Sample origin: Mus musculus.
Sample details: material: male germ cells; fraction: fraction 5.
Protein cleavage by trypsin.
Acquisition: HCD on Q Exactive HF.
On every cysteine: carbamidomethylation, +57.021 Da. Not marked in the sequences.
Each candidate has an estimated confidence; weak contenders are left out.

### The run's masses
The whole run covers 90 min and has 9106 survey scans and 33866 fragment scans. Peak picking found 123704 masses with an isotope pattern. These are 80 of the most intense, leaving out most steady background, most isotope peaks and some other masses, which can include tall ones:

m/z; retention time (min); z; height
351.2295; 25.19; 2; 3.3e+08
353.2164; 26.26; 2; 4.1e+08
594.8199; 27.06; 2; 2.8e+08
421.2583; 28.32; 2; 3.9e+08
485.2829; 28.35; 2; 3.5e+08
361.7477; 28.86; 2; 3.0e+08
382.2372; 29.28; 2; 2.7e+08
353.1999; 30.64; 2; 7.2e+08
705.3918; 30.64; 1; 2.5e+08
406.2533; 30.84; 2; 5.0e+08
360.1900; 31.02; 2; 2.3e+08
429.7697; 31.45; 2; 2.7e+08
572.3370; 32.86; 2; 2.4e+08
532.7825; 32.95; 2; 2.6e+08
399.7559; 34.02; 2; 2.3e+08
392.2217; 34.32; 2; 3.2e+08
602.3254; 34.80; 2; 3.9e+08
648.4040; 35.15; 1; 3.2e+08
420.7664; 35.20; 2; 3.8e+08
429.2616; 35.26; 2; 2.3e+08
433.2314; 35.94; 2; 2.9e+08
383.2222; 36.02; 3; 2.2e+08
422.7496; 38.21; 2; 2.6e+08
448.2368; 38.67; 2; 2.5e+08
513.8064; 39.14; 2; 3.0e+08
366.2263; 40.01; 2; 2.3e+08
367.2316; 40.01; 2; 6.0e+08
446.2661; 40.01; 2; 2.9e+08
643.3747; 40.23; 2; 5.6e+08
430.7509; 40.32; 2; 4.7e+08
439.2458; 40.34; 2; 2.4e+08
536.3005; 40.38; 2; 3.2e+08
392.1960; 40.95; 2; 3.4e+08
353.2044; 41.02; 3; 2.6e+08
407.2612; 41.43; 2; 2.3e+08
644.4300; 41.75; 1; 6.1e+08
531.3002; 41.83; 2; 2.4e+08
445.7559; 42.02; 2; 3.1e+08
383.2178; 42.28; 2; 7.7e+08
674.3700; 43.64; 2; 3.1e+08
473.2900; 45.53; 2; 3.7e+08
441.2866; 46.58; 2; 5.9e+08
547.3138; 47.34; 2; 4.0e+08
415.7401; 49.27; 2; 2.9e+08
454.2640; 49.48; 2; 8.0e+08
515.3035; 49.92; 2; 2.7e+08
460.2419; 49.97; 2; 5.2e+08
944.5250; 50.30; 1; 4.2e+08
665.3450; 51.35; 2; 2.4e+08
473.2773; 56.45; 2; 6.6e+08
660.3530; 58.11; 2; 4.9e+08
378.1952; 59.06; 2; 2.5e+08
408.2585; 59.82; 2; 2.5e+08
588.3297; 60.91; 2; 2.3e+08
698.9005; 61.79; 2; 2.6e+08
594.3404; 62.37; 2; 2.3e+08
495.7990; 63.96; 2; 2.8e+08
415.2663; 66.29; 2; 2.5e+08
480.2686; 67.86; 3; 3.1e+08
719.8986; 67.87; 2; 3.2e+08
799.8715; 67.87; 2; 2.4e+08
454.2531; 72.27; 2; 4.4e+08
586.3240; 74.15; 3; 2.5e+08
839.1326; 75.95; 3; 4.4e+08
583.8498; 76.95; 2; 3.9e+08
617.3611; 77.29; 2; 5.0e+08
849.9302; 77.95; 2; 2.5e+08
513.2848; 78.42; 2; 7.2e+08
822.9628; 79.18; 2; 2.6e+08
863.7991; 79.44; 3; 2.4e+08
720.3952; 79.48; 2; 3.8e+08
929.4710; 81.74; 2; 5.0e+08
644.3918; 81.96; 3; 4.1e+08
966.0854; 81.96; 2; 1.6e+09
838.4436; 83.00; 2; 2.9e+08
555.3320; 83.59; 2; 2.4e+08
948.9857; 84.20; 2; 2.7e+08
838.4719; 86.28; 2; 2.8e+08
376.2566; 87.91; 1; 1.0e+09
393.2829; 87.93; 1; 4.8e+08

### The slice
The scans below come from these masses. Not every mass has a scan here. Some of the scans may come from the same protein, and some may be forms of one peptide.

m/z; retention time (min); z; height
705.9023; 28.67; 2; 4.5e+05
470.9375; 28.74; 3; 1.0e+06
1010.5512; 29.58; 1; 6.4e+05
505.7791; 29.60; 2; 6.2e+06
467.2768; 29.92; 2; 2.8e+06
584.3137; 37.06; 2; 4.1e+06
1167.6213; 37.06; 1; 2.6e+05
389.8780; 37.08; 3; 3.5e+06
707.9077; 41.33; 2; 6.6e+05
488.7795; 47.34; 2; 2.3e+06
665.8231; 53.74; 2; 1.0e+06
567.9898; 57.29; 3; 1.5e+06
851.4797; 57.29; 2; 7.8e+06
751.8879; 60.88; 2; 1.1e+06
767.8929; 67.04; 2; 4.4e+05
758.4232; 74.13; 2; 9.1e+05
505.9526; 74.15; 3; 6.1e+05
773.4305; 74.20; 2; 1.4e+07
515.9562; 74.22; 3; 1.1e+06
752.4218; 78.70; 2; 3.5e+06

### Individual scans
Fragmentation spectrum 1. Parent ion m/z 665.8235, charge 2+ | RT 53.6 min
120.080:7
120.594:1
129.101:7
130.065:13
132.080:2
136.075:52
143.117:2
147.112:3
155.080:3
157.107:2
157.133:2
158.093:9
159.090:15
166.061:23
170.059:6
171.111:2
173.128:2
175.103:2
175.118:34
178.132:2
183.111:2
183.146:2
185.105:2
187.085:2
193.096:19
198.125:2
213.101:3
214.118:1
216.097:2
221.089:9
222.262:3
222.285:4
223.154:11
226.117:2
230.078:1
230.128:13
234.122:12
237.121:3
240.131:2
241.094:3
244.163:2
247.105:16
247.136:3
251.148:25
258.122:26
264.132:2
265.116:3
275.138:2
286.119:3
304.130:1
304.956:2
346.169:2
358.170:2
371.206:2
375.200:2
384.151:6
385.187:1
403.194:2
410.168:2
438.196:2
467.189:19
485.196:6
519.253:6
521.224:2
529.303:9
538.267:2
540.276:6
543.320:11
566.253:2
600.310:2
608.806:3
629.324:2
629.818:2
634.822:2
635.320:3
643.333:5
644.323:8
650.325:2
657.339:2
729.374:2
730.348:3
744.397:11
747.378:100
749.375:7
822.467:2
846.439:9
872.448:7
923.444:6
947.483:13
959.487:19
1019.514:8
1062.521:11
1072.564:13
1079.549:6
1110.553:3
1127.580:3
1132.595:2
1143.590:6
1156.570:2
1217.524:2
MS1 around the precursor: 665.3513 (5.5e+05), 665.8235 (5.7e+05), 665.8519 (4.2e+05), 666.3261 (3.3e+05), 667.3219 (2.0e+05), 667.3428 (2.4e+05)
Best candidate: GYYTVPGMVSTR, 0.99
Fragment annotation:
ion	m/z
immonium Y	136.08
PG internal	155.08
y1-18	157.11
y1-17	158.09
y1	175.12
a2	193.10
b2	221.09
YT-28 internal	237.12
YT-18 internal	247.11
YT internal	265.12
PGM internal	286.12
y3-17	346.17
b3	384.15
VPGM internal	385.19
b4-18	467.19
b4	485.20
b5-18	566.25
y6	650.33
y7-18	729.37
y7-17	730.35
y7	747.38
y8	846.44
y9	947.48
y10	1110.55
Likely interfering peptide: WALSQSNPSALR (2+, m/z 665.35): b2 258.12, b3 371.21, y5 543.32, y7 744.40, y8 872.45, y10 1072.56

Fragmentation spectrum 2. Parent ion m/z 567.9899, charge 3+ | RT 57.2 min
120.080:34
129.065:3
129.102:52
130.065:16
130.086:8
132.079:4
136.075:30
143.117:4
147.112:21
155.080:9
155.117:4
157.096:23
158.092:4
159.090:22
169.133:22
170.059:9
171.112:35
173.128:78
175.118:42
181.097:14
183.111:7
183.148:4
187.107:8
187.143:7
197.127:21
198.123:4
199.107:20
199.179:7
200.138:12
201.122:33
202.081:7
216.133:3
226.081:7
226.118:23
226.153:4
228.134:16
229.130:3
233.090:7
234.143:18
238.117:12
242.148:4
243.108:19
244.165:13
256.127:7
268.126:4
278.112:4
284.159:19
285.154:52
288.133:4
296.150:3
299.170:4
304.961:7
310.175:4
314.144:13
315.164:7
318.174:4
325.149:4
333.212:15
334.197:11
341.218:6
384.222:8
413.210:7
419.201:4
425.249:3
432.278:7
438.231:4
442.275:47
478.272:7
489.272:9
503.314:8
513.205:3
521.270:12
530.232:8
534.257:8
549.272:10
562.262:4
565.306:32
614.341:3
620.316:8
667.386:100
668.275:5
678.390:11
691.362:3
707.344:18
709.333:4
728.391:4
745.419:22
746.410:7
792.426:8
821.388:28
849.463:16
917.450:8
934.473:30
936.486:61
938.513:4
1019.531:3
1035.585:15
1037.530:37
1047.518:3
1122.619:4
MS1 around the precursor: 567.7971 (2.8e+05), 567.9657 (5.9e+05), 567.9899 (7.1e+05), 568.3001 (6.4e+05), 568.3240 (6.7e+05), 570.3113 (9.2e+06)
Best candidate: GVQVPVSPGTIPQPVAR, 0.99
Fragment annotation:
ion	m/z
a2	129.10
b2	157.10
y1-17	158.09
y1	175.12
y2-17	229.13
PGT-18 internal	238.12
PGT internal	256.13
b3-17	268.13
PVS internal	284.16
b3	285.15
y6^2	334.20
b4	384.22
y4-17	425.25
PVSPG internal	438.23
y4	442.28
b8-18	746.41
b11	1035.59
y11	1122.62
Likely interfering peptide: WTNQLNSLNQAVVSK (3+, m/z 567.97): y1 147.11, y2 234.14, b2 288.13, y3 333.21, y4 432.28, y5 503.31, b4 530.23, y7 745.42

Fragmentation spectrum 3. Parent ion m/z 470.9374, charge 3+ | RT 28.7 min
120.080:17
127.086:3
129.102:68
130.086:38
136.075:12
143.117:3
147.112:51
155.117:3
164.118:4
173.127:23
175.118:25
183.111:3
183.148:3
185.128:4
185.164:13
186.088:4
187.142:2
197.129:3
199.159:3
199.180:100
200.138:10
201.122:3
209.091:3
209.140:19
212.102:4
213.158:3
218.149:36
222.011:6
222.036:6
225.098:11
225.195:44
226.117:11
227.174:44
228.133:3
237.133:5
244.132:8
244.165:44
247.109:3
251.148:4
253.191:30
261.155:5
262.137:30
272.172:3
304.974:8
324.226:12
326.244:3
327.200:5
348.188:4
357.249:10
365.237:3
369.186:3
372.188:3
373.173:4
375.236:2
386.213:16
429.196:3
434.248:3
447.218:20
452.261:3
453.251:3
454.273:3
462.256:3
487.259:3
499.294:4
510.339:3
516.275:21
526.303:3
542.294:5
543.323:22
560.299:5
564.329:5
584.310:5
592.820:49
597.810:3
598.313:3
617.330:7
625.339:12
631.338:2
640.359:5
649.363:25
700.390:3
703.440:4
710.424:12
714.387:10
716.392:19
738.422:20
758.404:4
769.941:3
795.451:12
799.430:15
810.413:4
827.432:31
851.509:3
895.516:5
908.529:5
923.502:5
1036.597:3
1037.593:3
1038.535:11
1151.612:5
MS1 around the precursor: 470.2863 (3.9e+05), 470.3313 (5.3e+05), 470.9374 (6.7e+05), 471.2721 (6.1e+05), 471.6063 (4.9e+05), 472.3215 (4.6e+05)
Best candidate: ILTQRPAALGQDK, 0.99
Fragment annotation:
ion	m/z
y1-18	129.10
y1-17	130.09
y1	147.11
a2	199.18
b2	227.17
y2-18	244.13
y2	262.14
y3-18	372.19
y3-17	373.17
TQR internal	386.21
y4	447.22
QRPA internal	453.25
LTQR internal	499.29
y10^2	542.29
y5	560.30
y11-17^2	584.31
y11^2	592.82
y6	631.34
y12-18^2	640.36
y12^2	649.36
y8	799.43
b8	851.51

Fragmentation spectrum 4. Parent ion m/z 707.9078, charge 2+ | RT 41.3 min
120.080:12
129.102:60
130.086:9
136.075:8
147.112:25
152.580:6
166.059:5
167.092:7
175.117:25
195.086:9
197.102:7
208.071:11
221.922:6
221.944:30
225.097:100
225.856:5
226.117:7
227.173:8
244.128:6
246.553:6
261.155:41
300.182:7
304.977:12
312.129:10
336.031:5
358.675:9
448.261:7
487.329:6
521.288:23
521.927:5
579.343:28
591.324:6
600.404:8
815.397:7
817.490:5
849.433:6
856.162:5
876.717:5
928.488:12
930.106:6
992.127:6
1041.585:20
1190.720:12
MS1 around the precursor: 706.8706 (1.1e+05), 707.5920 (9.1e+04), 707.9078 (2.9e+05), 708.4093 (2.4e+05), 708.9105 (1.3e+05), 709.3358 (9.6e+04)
Best candidate: SHSGPIHVLLINK, 0.99
Fragment annotation:
ion	m/z
y1-18	129.10
y1-17	130.09
y1	147.11
a2	197.10
b2	225.10
LL internal	227.17
y2-17	244.13
y2	261.16
b3	312.13
b7^2	358.68
b10^2	521.29
y5	600.40
b9	928.49
b10	1041.59
y11	1190.72

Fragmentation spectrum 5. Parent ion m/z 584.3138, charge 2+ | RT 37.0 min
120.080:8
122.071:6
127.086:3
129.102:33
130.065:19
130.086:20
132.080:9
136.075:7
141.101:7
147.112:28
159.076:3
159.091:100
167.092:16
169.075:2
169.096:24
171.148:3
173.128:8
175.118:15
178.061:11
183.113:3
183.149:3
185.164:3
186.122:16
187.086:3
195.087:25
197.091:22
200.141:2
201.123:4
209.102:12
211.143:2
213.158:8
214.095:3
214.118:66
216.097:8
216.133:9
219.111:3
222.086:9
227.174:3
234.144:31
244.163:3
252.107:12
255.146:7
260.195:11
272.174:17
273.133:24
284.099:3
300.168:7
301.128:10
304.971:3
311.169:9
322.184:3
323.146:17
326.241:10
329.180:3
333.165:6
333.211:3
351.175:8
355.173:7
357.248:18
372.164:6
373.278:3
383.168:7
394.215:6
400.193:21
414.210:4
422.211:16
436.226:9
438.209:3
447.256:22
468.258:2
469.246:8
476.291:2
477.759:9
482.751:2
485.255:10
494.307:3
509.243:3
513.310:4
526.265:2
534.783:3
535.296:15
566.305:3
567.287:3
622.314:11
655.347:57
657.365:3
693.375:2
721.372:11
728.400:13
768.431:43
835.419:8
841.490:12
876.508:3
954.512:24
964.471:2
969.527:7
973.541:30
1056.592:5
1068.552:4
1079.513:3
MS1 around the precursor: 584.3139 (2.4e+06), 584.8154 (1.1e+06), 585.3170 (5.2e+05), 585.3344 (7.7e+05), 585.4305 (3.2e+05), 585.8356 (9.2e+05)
Best candidate: VNWLAHNVSK, 0.99
Fragment annotation:
ion	m/z
y1-18	129.10
y1-17	130.09
y1	147.11
immonium W	159.09
a2	186.12
b2-17	197.09
AH internal	209.10
b2	214.12
y2-18	216.13
y2	234.14
HN internal	252.11
WL-28 internal	272.17
NW-28 internal	273.13
WL internal	300.17
NW internal	301.13
LAH internal	322.18
AHN internal	323.15
y3	333.21
HNV internal	351.18
b3-17	383.17
b3	400.19
NWL internal	414.21
AHNV internal	422.21
LAHN internal	436.23
HNVS internal	438.21
y4	447.26
y8-17^2	469.25
y8^2	477.76
y9-17^2	526.27
y9^2	534.78
b5-18	566.31
b5-17	567.29
y6	655.35
a6	693.38
b6	721.37
y7	768.43
b7	835.42
y8	954.51
y9	1068.55

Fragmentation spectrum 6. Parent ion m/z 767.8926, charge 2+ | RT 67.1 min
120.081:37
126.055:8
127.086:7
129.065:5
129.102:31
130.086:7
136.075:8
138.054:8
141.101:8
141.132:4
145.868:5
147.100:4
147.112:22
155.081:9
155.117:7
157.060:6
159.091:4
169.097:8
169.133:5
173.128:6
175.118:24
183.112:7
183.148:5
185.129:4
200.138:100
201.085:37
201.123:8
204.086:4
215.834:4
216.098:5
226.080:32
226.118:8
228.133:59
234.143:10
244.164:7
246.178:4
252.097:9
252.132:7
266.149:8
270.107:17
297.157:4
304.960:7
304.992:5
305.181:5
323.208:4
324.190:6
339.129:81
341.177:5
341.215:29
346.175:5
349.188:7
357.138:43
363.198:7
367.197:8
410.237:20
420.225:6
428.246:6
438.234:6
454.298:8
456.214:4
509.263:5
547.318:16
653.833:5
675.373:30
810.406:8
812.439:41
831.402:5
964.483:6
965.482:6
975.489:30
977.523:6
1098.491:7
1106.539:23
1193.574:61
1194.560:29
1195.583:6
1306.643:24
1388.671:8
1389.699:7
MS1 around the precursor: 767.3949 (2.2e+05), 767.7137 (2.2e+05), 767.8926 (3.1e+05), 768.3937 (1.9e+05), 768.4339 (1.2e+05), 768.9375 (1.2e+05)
Best candidate: NLLSMYHQALSTR selected as M+1, 0.99
Fragment annotation:
ion	m/z
immonium Y	136.08
LS-28 internal	173.13
y1	175.12
LS-18 internal	183.11
AL internal	185.13
a2	200.14
LS internal	201.12
b2	228.13
b3-18	323.21
b3-17	324.19
b3	341.22
y3-17	346.18
y3	363.20
b4-18	410.24
b4	428.25
y5	547.32
y11^2	653.83
y6	675.37
y7	812.44
y8	975.49
y9	1106.54
y10	1193.57
y11	1306.64

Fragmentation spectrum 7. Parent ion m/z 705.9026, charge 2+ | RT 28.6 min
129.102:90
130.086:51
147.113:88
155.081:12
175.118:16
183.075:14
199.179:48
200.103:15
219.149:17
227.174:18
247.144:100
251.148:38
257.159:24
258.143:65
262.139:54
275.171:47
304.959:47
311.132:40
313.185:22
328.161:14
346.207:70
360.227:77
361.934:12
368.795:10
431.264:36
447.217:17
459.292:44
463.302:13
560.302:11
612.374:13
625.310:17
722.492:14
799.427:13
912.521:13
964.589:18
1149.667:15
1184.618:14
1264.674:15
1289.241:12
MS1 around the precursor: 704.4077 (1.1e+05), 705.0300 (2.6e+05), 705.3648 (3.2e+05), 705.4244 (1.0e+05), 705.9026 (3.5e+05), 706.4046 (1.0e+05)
Same neutral mass as scan 3, in a different charge state and at about the same time. Recurring here: that scan's b2, y1, y2, y4, y5 and y8.
Best candidate: ILTQRPAALGQDK, 0.99
Fragment annotation:
ion	m/z
y1-18	129.10
y1-17	130.09
y1	147.11
a2	199.18
b2	227.17
y2	262.14
AALG internal	313.19
y4	447.22
y5	560.30
b5	612.37
y8	799.43
b9	964.59
b11	1149.67

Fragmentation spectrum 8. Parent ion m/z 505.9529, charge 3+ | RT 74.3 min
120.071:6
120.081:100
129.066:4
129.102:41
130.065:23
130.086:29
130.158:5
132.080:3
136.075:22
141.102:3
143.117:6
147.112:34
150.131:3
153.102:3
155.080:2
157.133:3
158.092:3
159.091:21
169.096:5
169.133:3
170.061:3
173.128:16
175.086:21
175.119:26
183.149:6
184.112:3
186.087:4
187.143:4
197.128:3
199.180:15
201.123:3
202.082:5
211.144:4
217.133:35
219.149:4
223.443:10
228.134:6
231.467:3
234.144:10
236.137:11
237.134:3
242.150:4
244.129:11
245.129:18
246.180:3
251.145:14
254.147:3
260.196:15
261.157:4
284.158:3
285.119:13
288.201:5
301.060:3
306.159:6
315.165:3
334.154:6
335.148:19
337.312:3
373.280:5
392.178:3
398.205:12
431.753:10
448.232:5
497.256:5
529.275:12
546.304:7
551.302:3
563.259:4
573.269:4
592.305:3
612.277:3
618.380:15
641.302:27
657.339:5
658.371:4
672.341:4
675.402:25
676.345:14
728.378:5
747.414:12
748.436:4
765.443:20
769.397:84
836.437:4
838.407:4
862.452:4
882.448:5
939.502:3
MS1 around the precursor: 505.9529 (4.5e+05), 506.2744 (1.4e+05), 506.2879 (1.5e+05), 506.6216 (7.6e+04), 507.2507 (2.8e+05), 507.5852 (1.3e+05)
Best candidate: KDWVQAINSTLLK, 0.99
Fragment annotation:
ion	m/z
y1-18	129.10
y1-17	130.09
y1	147.11
immonium W	159.09
y3^2	187.14
b2	244.13
y2	260.20
y3	373.28
b4	529.28
b5	657.34
y6-17	658.37
y6	675.40

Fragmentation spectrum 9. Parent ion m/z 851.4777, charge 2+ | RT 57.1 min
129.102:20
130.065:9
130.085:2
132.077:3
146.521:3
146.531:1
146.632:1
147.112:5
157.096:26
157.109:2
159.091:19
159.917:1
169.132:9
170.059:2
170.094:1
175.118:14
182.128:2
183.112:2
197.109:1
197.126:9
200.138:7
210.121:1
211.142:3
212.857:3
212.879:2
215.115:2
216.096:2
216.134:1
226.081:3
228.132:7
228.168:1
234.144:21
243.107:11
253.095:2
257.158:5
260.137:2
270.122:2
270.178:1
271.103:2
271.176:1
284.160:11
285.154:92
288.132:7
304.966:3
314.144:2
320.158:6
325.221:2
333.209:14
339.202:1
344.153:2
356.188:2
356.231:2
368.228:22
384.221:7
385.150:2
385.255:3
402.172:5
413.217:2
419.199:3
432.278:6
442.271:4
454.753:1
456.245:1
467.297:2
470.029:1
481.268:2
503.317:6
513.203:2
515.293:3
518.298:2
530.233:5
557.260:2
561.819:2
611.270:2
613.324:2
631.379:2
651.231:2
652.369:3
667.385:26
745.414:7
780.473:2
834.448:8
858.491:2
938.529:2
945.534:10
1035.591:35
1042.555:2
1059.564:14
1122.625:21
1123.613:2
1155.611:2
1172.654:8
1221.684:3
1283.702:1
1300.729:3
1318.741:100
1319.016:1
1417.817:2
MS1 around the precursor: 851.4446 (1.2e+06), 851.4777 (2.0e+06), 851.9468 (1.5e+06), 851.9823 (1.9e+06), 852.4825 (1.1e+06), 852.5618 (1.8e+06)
The same neutral mass as scan 2, in a different charge state and at about the same time. Shared peaks include that scan's b2, b3, b4, b11, y1, y4 and y11.
Best candidate: GVQVPVSPGTIPQPVAR, 0.99
Fragment annotation:
ion	m/z
a2	129.10
b2	157.10
y1-18	157.11
VP-28 internal	169.13
y1	175.12
VP internal	197.13
VQ-28 internal	200.14
IP internal	211.14
VQ internal	228.13
a3	257.16
PVS internal	284.16
b3	285.15
IPQ internal	339.20
b4	384.22
y4	442.27
b5	481.27
y10^2	518.30
y11^2	561.82
b7	667.39
y7	780.47
y9	938.53
b11	1035.59
y11	1122.63
y12	1221.68
y13-18	1300.73
y13	1318.74
y14	1417.82
Likely interfering peptide: WTNQLNSLNQAVVSK (2+, m/z 851.44): y1 147.11, y2 234.14, b2 288.13, y3 333.21, b3 402.17, y4 432.28, y5 503.32, b4 530.23, y7 745.41, y9 945.53, y11 1172.65

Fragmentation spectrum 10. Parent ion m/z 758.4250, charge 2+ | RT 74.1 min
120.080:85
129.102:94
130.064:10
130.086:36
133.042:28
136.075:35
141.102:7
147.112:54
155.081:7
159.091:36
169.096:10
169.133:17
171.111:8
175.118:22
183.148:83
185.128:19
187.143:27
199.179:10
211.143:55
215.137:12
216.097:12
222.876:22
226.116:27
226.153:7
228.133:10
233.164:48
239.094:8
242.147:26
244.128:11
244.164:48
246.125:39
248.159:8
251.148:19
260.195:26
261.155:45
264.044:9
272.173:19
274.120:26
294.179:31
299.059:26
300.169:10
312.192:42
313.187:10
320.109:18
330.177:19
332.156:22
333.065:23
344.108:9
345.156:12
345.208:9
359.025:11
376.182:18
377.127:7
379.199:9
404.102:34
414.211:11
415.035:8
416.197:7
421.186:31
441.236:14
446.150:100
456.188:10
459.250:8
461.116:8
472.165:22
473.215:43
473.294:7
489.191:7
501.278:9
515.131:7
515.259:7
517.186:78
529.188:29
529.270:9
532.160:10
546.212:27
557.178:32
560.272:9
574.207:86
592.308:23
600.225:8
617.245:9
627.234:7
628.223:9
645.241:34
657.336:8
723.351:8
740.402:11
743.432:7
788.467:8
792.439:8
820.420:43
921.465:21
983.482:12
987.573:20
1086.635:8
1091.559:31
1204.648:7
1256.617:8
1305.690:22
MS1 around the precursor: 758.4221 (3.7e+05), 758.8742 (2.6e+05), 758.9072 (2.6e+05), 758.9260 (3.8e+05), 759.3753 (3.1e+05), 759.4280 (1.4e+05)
Same neutral mass as scan 8, in a different charge state and at about the same time. Shared peaks include scan 8's b2, b4, b5, y1 and y2.
Best candidate: KDWVQAINSTLLK, 0.90
Fragment annotation:
ion	m/z
y1-18	129.10
y1-17	130.09
y1	147.11
immonium W	159.09
b2-18	226.12
b2	244.13
y2	260.20
a4	501.28
b4	529.27
b5	657.34
y7	788.47
y9	987.57
y10	1086.64

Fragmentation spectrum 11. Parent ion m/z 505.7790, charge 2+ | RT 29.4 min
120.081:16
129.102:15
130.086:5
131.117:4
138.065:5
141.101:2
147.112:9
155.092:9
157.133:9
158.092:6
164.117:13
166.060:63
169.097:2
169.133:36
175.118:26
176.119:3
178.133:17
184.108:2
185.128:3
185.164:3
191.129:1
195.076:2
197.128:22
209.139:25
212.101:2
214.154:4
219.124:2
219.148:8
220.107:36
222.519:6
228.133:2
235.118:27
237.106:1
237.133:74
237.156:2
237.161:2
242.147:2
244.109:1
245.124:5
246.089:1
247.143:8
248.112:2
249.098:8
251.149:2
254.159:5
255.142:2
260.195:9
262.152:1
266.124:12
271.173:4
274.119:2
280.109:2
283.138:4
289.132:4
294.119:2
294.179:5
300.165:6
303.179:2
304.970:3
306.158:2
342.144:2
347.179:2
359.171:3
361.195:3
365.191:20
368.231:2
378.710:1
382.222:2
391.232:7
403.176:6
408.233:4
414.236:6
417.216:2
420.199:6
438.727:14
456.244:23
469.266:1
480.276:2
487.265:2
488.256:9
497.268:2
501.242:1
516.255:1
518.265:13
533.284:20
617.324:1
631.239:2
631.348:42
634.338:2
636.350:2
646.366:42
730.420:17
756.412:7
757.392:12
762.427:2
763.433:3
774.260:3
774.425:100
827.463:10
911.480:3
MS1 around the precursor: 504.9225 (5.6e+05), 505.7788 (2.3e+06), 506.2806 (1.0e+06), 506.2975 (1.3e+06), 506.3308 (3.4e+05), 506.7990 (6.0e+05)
Best candidate: VHQILNMR, 0.99
Fragment annotation:
ion	m/z
y1-17	158.09
y1	175.12
a2	209.14
b2-18	219.12
b2	237.13
y2-17	289.13
y2	306.16
b3-18	347.18
LNM internal	359.17
b3	365.19
y3-17	403.18
y3	420.20
y7^2	456.24
precursor-17^2	497.27
y4-17	516.26
y4	533.28
y5	646.37
y6-17	757.39
y6	774.43
y7	911.48

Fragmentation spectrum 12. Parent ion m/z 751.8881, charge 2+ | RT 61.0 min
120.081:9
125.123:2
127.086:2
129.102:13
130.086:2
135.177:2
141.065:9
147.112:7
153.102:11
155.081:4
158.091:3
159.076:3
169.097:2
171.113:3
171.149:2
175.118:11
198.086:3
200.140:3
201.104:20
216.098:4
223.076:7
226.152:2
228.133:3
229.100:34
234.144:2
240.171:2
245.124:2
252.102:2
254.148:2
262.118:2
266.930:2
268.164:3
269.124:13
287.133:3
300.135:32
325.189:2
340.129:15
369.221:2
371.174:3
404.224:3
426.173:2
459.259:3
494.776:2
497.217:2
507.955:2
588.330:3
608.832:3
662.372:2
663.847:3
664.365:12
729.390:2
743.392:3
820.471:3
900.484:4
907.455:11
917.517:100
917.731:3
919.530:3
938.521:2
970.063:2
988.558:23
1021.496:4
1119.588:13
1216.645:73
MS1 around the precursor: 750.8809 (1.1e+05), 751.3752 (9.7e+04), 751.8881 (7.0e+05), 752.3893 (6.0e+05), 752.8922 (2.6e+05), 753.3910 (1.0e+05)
Best candidate: ASQPMAPGVFLTQR, 0.99
Fragment annotation:
ion	m/z
immonium F	120.08
PG-28 internal	127.09
b2-18	141.07
PG internal	155.08
y1-17	158.09
b2	159.08
AP internal	169.10
y1	175.12
SQ-18 internal	198.09
PM-28 internal	201.10
SQ internal	216.10
PM internal	229.10
PGV internal	254.15
b3-18	269.12
b3	287.13
PMA internal	300.14
y3	404.22
y8^2	459.26
y9^2	494.78
b5-18	497.22
y11^2	608.83
y12-18^2	663.85
y5	664.37
precursor-17^2	743.39
y7	820.47
y8-17	900.48
y8	917.52
y9	988.56
y10	1119.59
y11	1216.65

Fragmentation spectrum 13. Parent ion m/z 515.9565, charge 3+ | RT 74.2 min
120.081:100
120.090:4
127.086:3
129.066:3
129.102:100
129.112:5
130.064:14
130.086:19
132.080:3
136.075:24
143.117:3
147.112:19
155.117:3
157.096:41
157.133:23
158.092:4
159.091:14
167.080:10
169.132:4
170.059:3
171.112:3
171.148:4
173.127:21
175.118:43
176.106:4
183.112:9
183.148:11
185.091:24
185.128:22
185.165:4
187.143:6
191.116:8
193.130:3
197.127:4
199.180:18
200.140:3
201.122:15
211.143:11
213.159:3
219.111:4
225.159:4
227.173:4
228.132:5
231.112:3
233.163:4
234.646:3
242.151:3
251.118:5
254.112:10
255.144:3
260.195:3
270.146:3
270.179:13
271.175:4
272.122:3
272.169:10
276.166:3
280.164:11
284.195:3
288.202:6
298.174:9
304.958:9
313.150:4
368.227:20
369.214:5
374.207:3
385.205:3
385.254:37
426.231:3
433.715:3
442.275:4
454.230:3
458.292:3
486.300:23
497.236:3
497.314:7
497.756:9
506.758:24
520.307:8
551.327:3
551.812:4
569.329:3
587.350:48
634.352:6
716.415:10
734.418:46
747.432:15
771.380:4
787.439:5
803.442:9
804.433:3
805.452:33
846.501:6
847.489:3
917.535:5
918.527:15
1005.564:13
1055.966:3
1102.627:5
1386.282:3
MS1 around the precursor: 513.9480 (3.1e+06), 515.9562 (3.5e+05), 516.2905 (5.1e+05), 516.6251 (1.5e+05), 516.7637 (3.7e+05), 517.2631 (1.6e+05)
Best candidate: GVLSSPSLAFTTPIR, 0.99
Fragment annotation:
ion	m/z
immonium F	120.08
a2	129.10
immonium R	129.11
b2	157.10
LA-28 internal	157.13
y1-17	158.09
SP-18 internal	167.08
LS-28 internal	173.13
y1	175.12
LS-18 internal	183.11
PI-28 internal	183.15
SP internal	185.09
LA internal	185.13
VL-28 internal	185.17
AF-28 internal	191.12
y3^2	193.13
LS internal	201.12
PI internal	211.14
VL internal	213.16
AF internal	219.11
y4-18^2	234.65
SSP-18 internal	254.11
b3	270.18
y2-17	271.18
SSP internal	272.12
PSL-18 internal	280.16
y2	288.20
PSL internal	298.17
y3-17	368.23
PSLA internal	369.21
LSSP internal	385.21
y3	385.25
b5-18	426.23
y4	486.30
y10^2	551.81
y5-18	569.33
y5	587.35
y6-18	716.42
y6	734.42
y7-18	787.44
y7	805.45
y8	918.53
y9	1005.56
y10	1102.63

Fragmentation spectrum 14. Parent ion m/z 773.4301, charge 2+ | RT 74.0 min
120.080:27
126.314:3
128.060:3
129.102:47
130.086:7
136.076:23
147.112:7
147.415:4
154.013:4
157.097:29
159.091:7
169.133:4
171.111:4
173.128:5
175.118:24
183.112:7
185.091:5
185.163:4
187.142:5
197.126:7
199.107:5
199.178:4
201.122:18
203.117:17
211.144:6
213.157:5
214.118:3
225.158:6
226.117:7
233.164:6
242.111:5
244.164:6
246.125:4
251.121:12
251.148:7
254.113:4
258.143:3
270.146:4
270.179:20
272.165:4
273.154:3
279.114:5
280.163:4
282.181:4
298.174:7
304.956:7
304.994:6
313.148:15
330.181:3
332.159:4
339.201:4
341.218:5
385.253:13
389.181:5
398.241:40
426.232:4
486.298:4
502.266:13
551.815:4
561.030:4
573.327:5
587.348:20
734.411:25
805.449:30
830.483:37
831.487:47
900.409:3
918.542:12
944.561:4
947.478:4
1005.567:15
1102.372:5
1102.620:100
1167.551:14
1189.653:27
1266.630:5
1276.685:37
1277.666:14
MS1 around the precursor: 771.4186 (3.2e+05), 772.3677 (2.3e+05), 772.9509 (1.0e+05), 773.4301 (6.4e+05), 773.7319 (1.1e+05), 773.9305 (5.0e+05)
The same neutral mass as scan 13, at another charge and at about the same time. The peaks in common include scan 13's y4, y5, y6, y7, y8, y9, y10 and y10^2.
Best candidate: GVLSSPSLAFTTPIR, 0.99
Fragment annotation:
ion	m/z
immonium F	120.08
a2	129.10
b2	157.10
TP-28 internal	171.11
LS-28 internal	173.13
y1	175.12
LS-18 internal	183.11
SP internal	185.09
VL-28 internal	185.16
TP internal	199.11
LS internal	201.12
PI internal	211.14
VL internal	213.16
b3	270.18
PSL-18 internal	280.16
PSL internal	298.17
b4-18	339.20
y3	385.25
b5-18	426.23
y4	486.30
y10^2	551.82
y5	587.35
y6	734.41
y7	805.45
y8	918.54
y9	1005.57
y10	1102.62
y11	1189.65
y12	1276.69

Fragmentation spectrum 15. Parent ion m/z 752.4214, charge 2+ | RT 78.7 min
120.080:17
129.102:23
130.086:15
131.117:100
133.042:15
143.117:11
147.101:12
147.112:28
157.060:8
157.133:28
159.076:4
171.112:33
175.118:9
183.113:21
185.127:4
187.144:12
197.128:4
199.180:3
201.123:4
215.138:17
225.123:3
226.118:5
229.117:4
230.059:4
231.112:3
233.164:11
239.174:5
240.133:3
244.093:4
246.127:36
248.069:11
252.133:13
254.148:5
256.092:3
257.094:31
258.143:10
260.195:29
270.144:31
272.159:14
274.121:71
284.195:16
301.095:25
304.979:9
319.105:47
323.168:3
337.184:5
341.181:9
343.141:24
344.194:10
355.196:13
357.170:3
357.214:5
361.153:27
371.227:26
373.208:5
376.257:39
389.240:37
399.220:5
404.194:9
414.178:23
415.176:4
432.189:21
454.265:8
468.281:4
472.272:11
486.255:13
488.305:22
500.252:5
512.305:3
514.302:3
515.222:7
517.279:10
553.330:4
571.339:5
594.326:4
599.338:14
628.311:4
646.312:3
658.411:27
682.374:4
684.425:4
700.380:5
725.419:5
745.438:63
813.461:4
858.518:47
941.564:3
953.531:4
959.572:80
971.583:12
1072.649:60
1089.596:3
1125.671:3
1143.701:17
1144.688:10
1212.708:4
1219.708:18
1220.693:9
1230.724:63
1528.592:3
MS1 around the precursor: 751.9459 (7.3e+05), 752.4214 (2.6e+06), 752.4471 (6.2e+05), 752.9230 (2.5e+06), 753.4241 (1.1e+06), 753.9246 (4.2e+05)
Best candidate: LCSALTLSGLVEIK, 0.99
Fragment annotation:
ion	m/z
y1-18	129.10
y1-17	130.09
immonium C(cam)	133.04
GL-28 internal	143.12
y1	147.11
AL-28 internal	157.13
SA internal	159.08
GL internal	171.11
LS-18 internal	183.11
AL internal	185.13
LT-28 internal	187.14
LT-18 internal	197.13
LS internal	201.12
LT internal	215.14
VE internal	229.12
CS-18 internal	230.06
LSG-18 internal	240.13
a2	246.13
CS internal	248.07
SAL-18 internal	254.15
LSG internal	258.14
y2	260.20
SAL internal	272.16
b2	274.12
CSA-18 internal	301.10
CSA internal	319.11
b3-18	343.14
SGLV internal	357.21
b3	361.15
y3-18	371.23
SALT internal	373.21
y3	389.24
GLVE internal	399.22
a4	404.19
b4-18	414.18
b4	432.19
y4	488.31
b6-18	628.31
y6	658.41
y7	745.44
y8	858.52
y9-18	941.56
y9	959.57
y10	1072.65
y11-18	1125.67
y11	1143.70
y12-18	1212.71
y12	1230.72

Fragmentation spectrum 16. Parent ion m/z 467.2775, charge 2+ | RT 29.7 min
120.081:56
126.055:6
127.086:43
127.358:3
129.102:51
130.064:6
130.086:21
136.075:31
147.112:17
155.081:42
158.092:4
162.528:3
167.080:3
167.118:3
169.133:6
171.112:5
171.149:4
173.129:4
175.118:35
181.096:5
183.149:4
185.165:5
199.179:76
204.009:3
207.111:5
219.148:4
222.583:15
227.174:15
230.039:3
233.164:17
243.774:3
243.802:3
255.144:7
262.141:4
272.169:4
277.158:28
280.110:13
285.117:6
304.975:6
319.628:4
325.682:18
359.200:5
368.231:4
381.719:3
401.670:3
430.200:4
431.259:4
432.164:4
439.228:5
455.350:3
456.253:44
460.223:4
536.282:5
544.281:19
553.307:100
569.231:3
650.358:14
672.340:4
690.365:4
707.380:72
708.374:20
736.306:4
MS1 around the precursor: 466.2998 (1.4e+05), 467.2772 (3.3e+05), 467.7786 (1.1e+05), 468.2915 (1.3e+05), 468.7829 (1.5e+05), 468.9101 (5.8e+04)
Best candidate: LLGPPPPSR, 0.99
Fragment annotation:
ion	m/z
GP-28 internal	127.09
GP internal	155.08
y1-17	158.09
LG internal	171.11
y1	175.12
a2	199.18
b2	227.17
y5^2	277.16
y6^2	325.68
y3	359.20
y4-17	439.23
y4	456.25
y5-17	536.28
y5	553.31
y6	650.36
y7	707.38

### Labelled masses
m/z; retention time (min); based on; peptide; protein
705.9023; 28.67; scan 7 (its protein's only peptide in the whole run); ILTQRPAALGQDK; Cep97 (rests on one peptide)
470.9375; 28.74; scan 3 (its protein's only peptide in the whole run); ILTQRPAALGQDK; Cep97 (rests on one peptide)
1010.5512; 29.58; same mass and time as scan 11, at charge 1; VHQILNMR; Ctnnbl1
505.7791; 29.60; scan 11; VHQILNMR; Ctnnbl1
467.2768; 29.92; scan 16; LLGPPPPSR; Ppp1r10
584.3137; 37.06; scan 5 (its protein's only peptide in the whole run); VNWLAHNVSK; Pik3cd (rests on one peptide)
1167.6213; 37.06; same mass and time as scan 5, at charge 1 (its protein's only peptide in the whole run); VNWLAHNVSK; Pik3cd (rests on one peptide)
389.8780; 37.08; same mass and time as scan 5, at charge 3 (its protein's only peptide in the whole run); VNWLAHNVSK; Pik3cd (rests on one peptide)
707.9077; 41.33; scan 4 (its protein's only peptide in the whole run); SHSGPIHVLLINK; E2f5 (rests on one peptide)
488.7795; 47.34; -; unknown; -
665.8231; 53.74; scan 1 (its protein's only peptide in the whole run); GYYTVPGMVSTR; Gtf3c1 (rests on one peptide)
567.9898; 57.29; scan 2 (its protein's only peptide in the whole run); GVQVPVSPGTIPQPVAR; Jade1 (rests on one peptide)
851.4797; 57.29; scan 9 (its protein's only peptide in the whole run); GVQVPVSPGTIPQPVAR; Jade1 (rests on one peptide)
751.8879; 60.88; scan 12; ASQPMAPGVFLTQR; Phf2
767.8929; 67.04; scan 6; NLLSMYHQALSTR selected as M+1; Exoc3
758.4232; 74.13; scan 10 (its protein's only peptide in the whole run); KDWVQAINSTLLK; Fgd1 (rests on one peptide)
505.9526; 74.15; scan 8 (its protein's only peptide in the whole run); KDWVQAINSTLLK; Fgd1 (rests on one peptide)
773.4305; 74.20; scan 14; GVLSSPSLAFTTPIR; Nup35
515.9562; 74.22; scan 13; GVLSSPSLAFTTPIR; Nup35
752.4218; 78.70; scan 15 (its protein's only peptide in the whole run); LCSALTLSGLVEIK; Ciapin1 (rests on one peptide)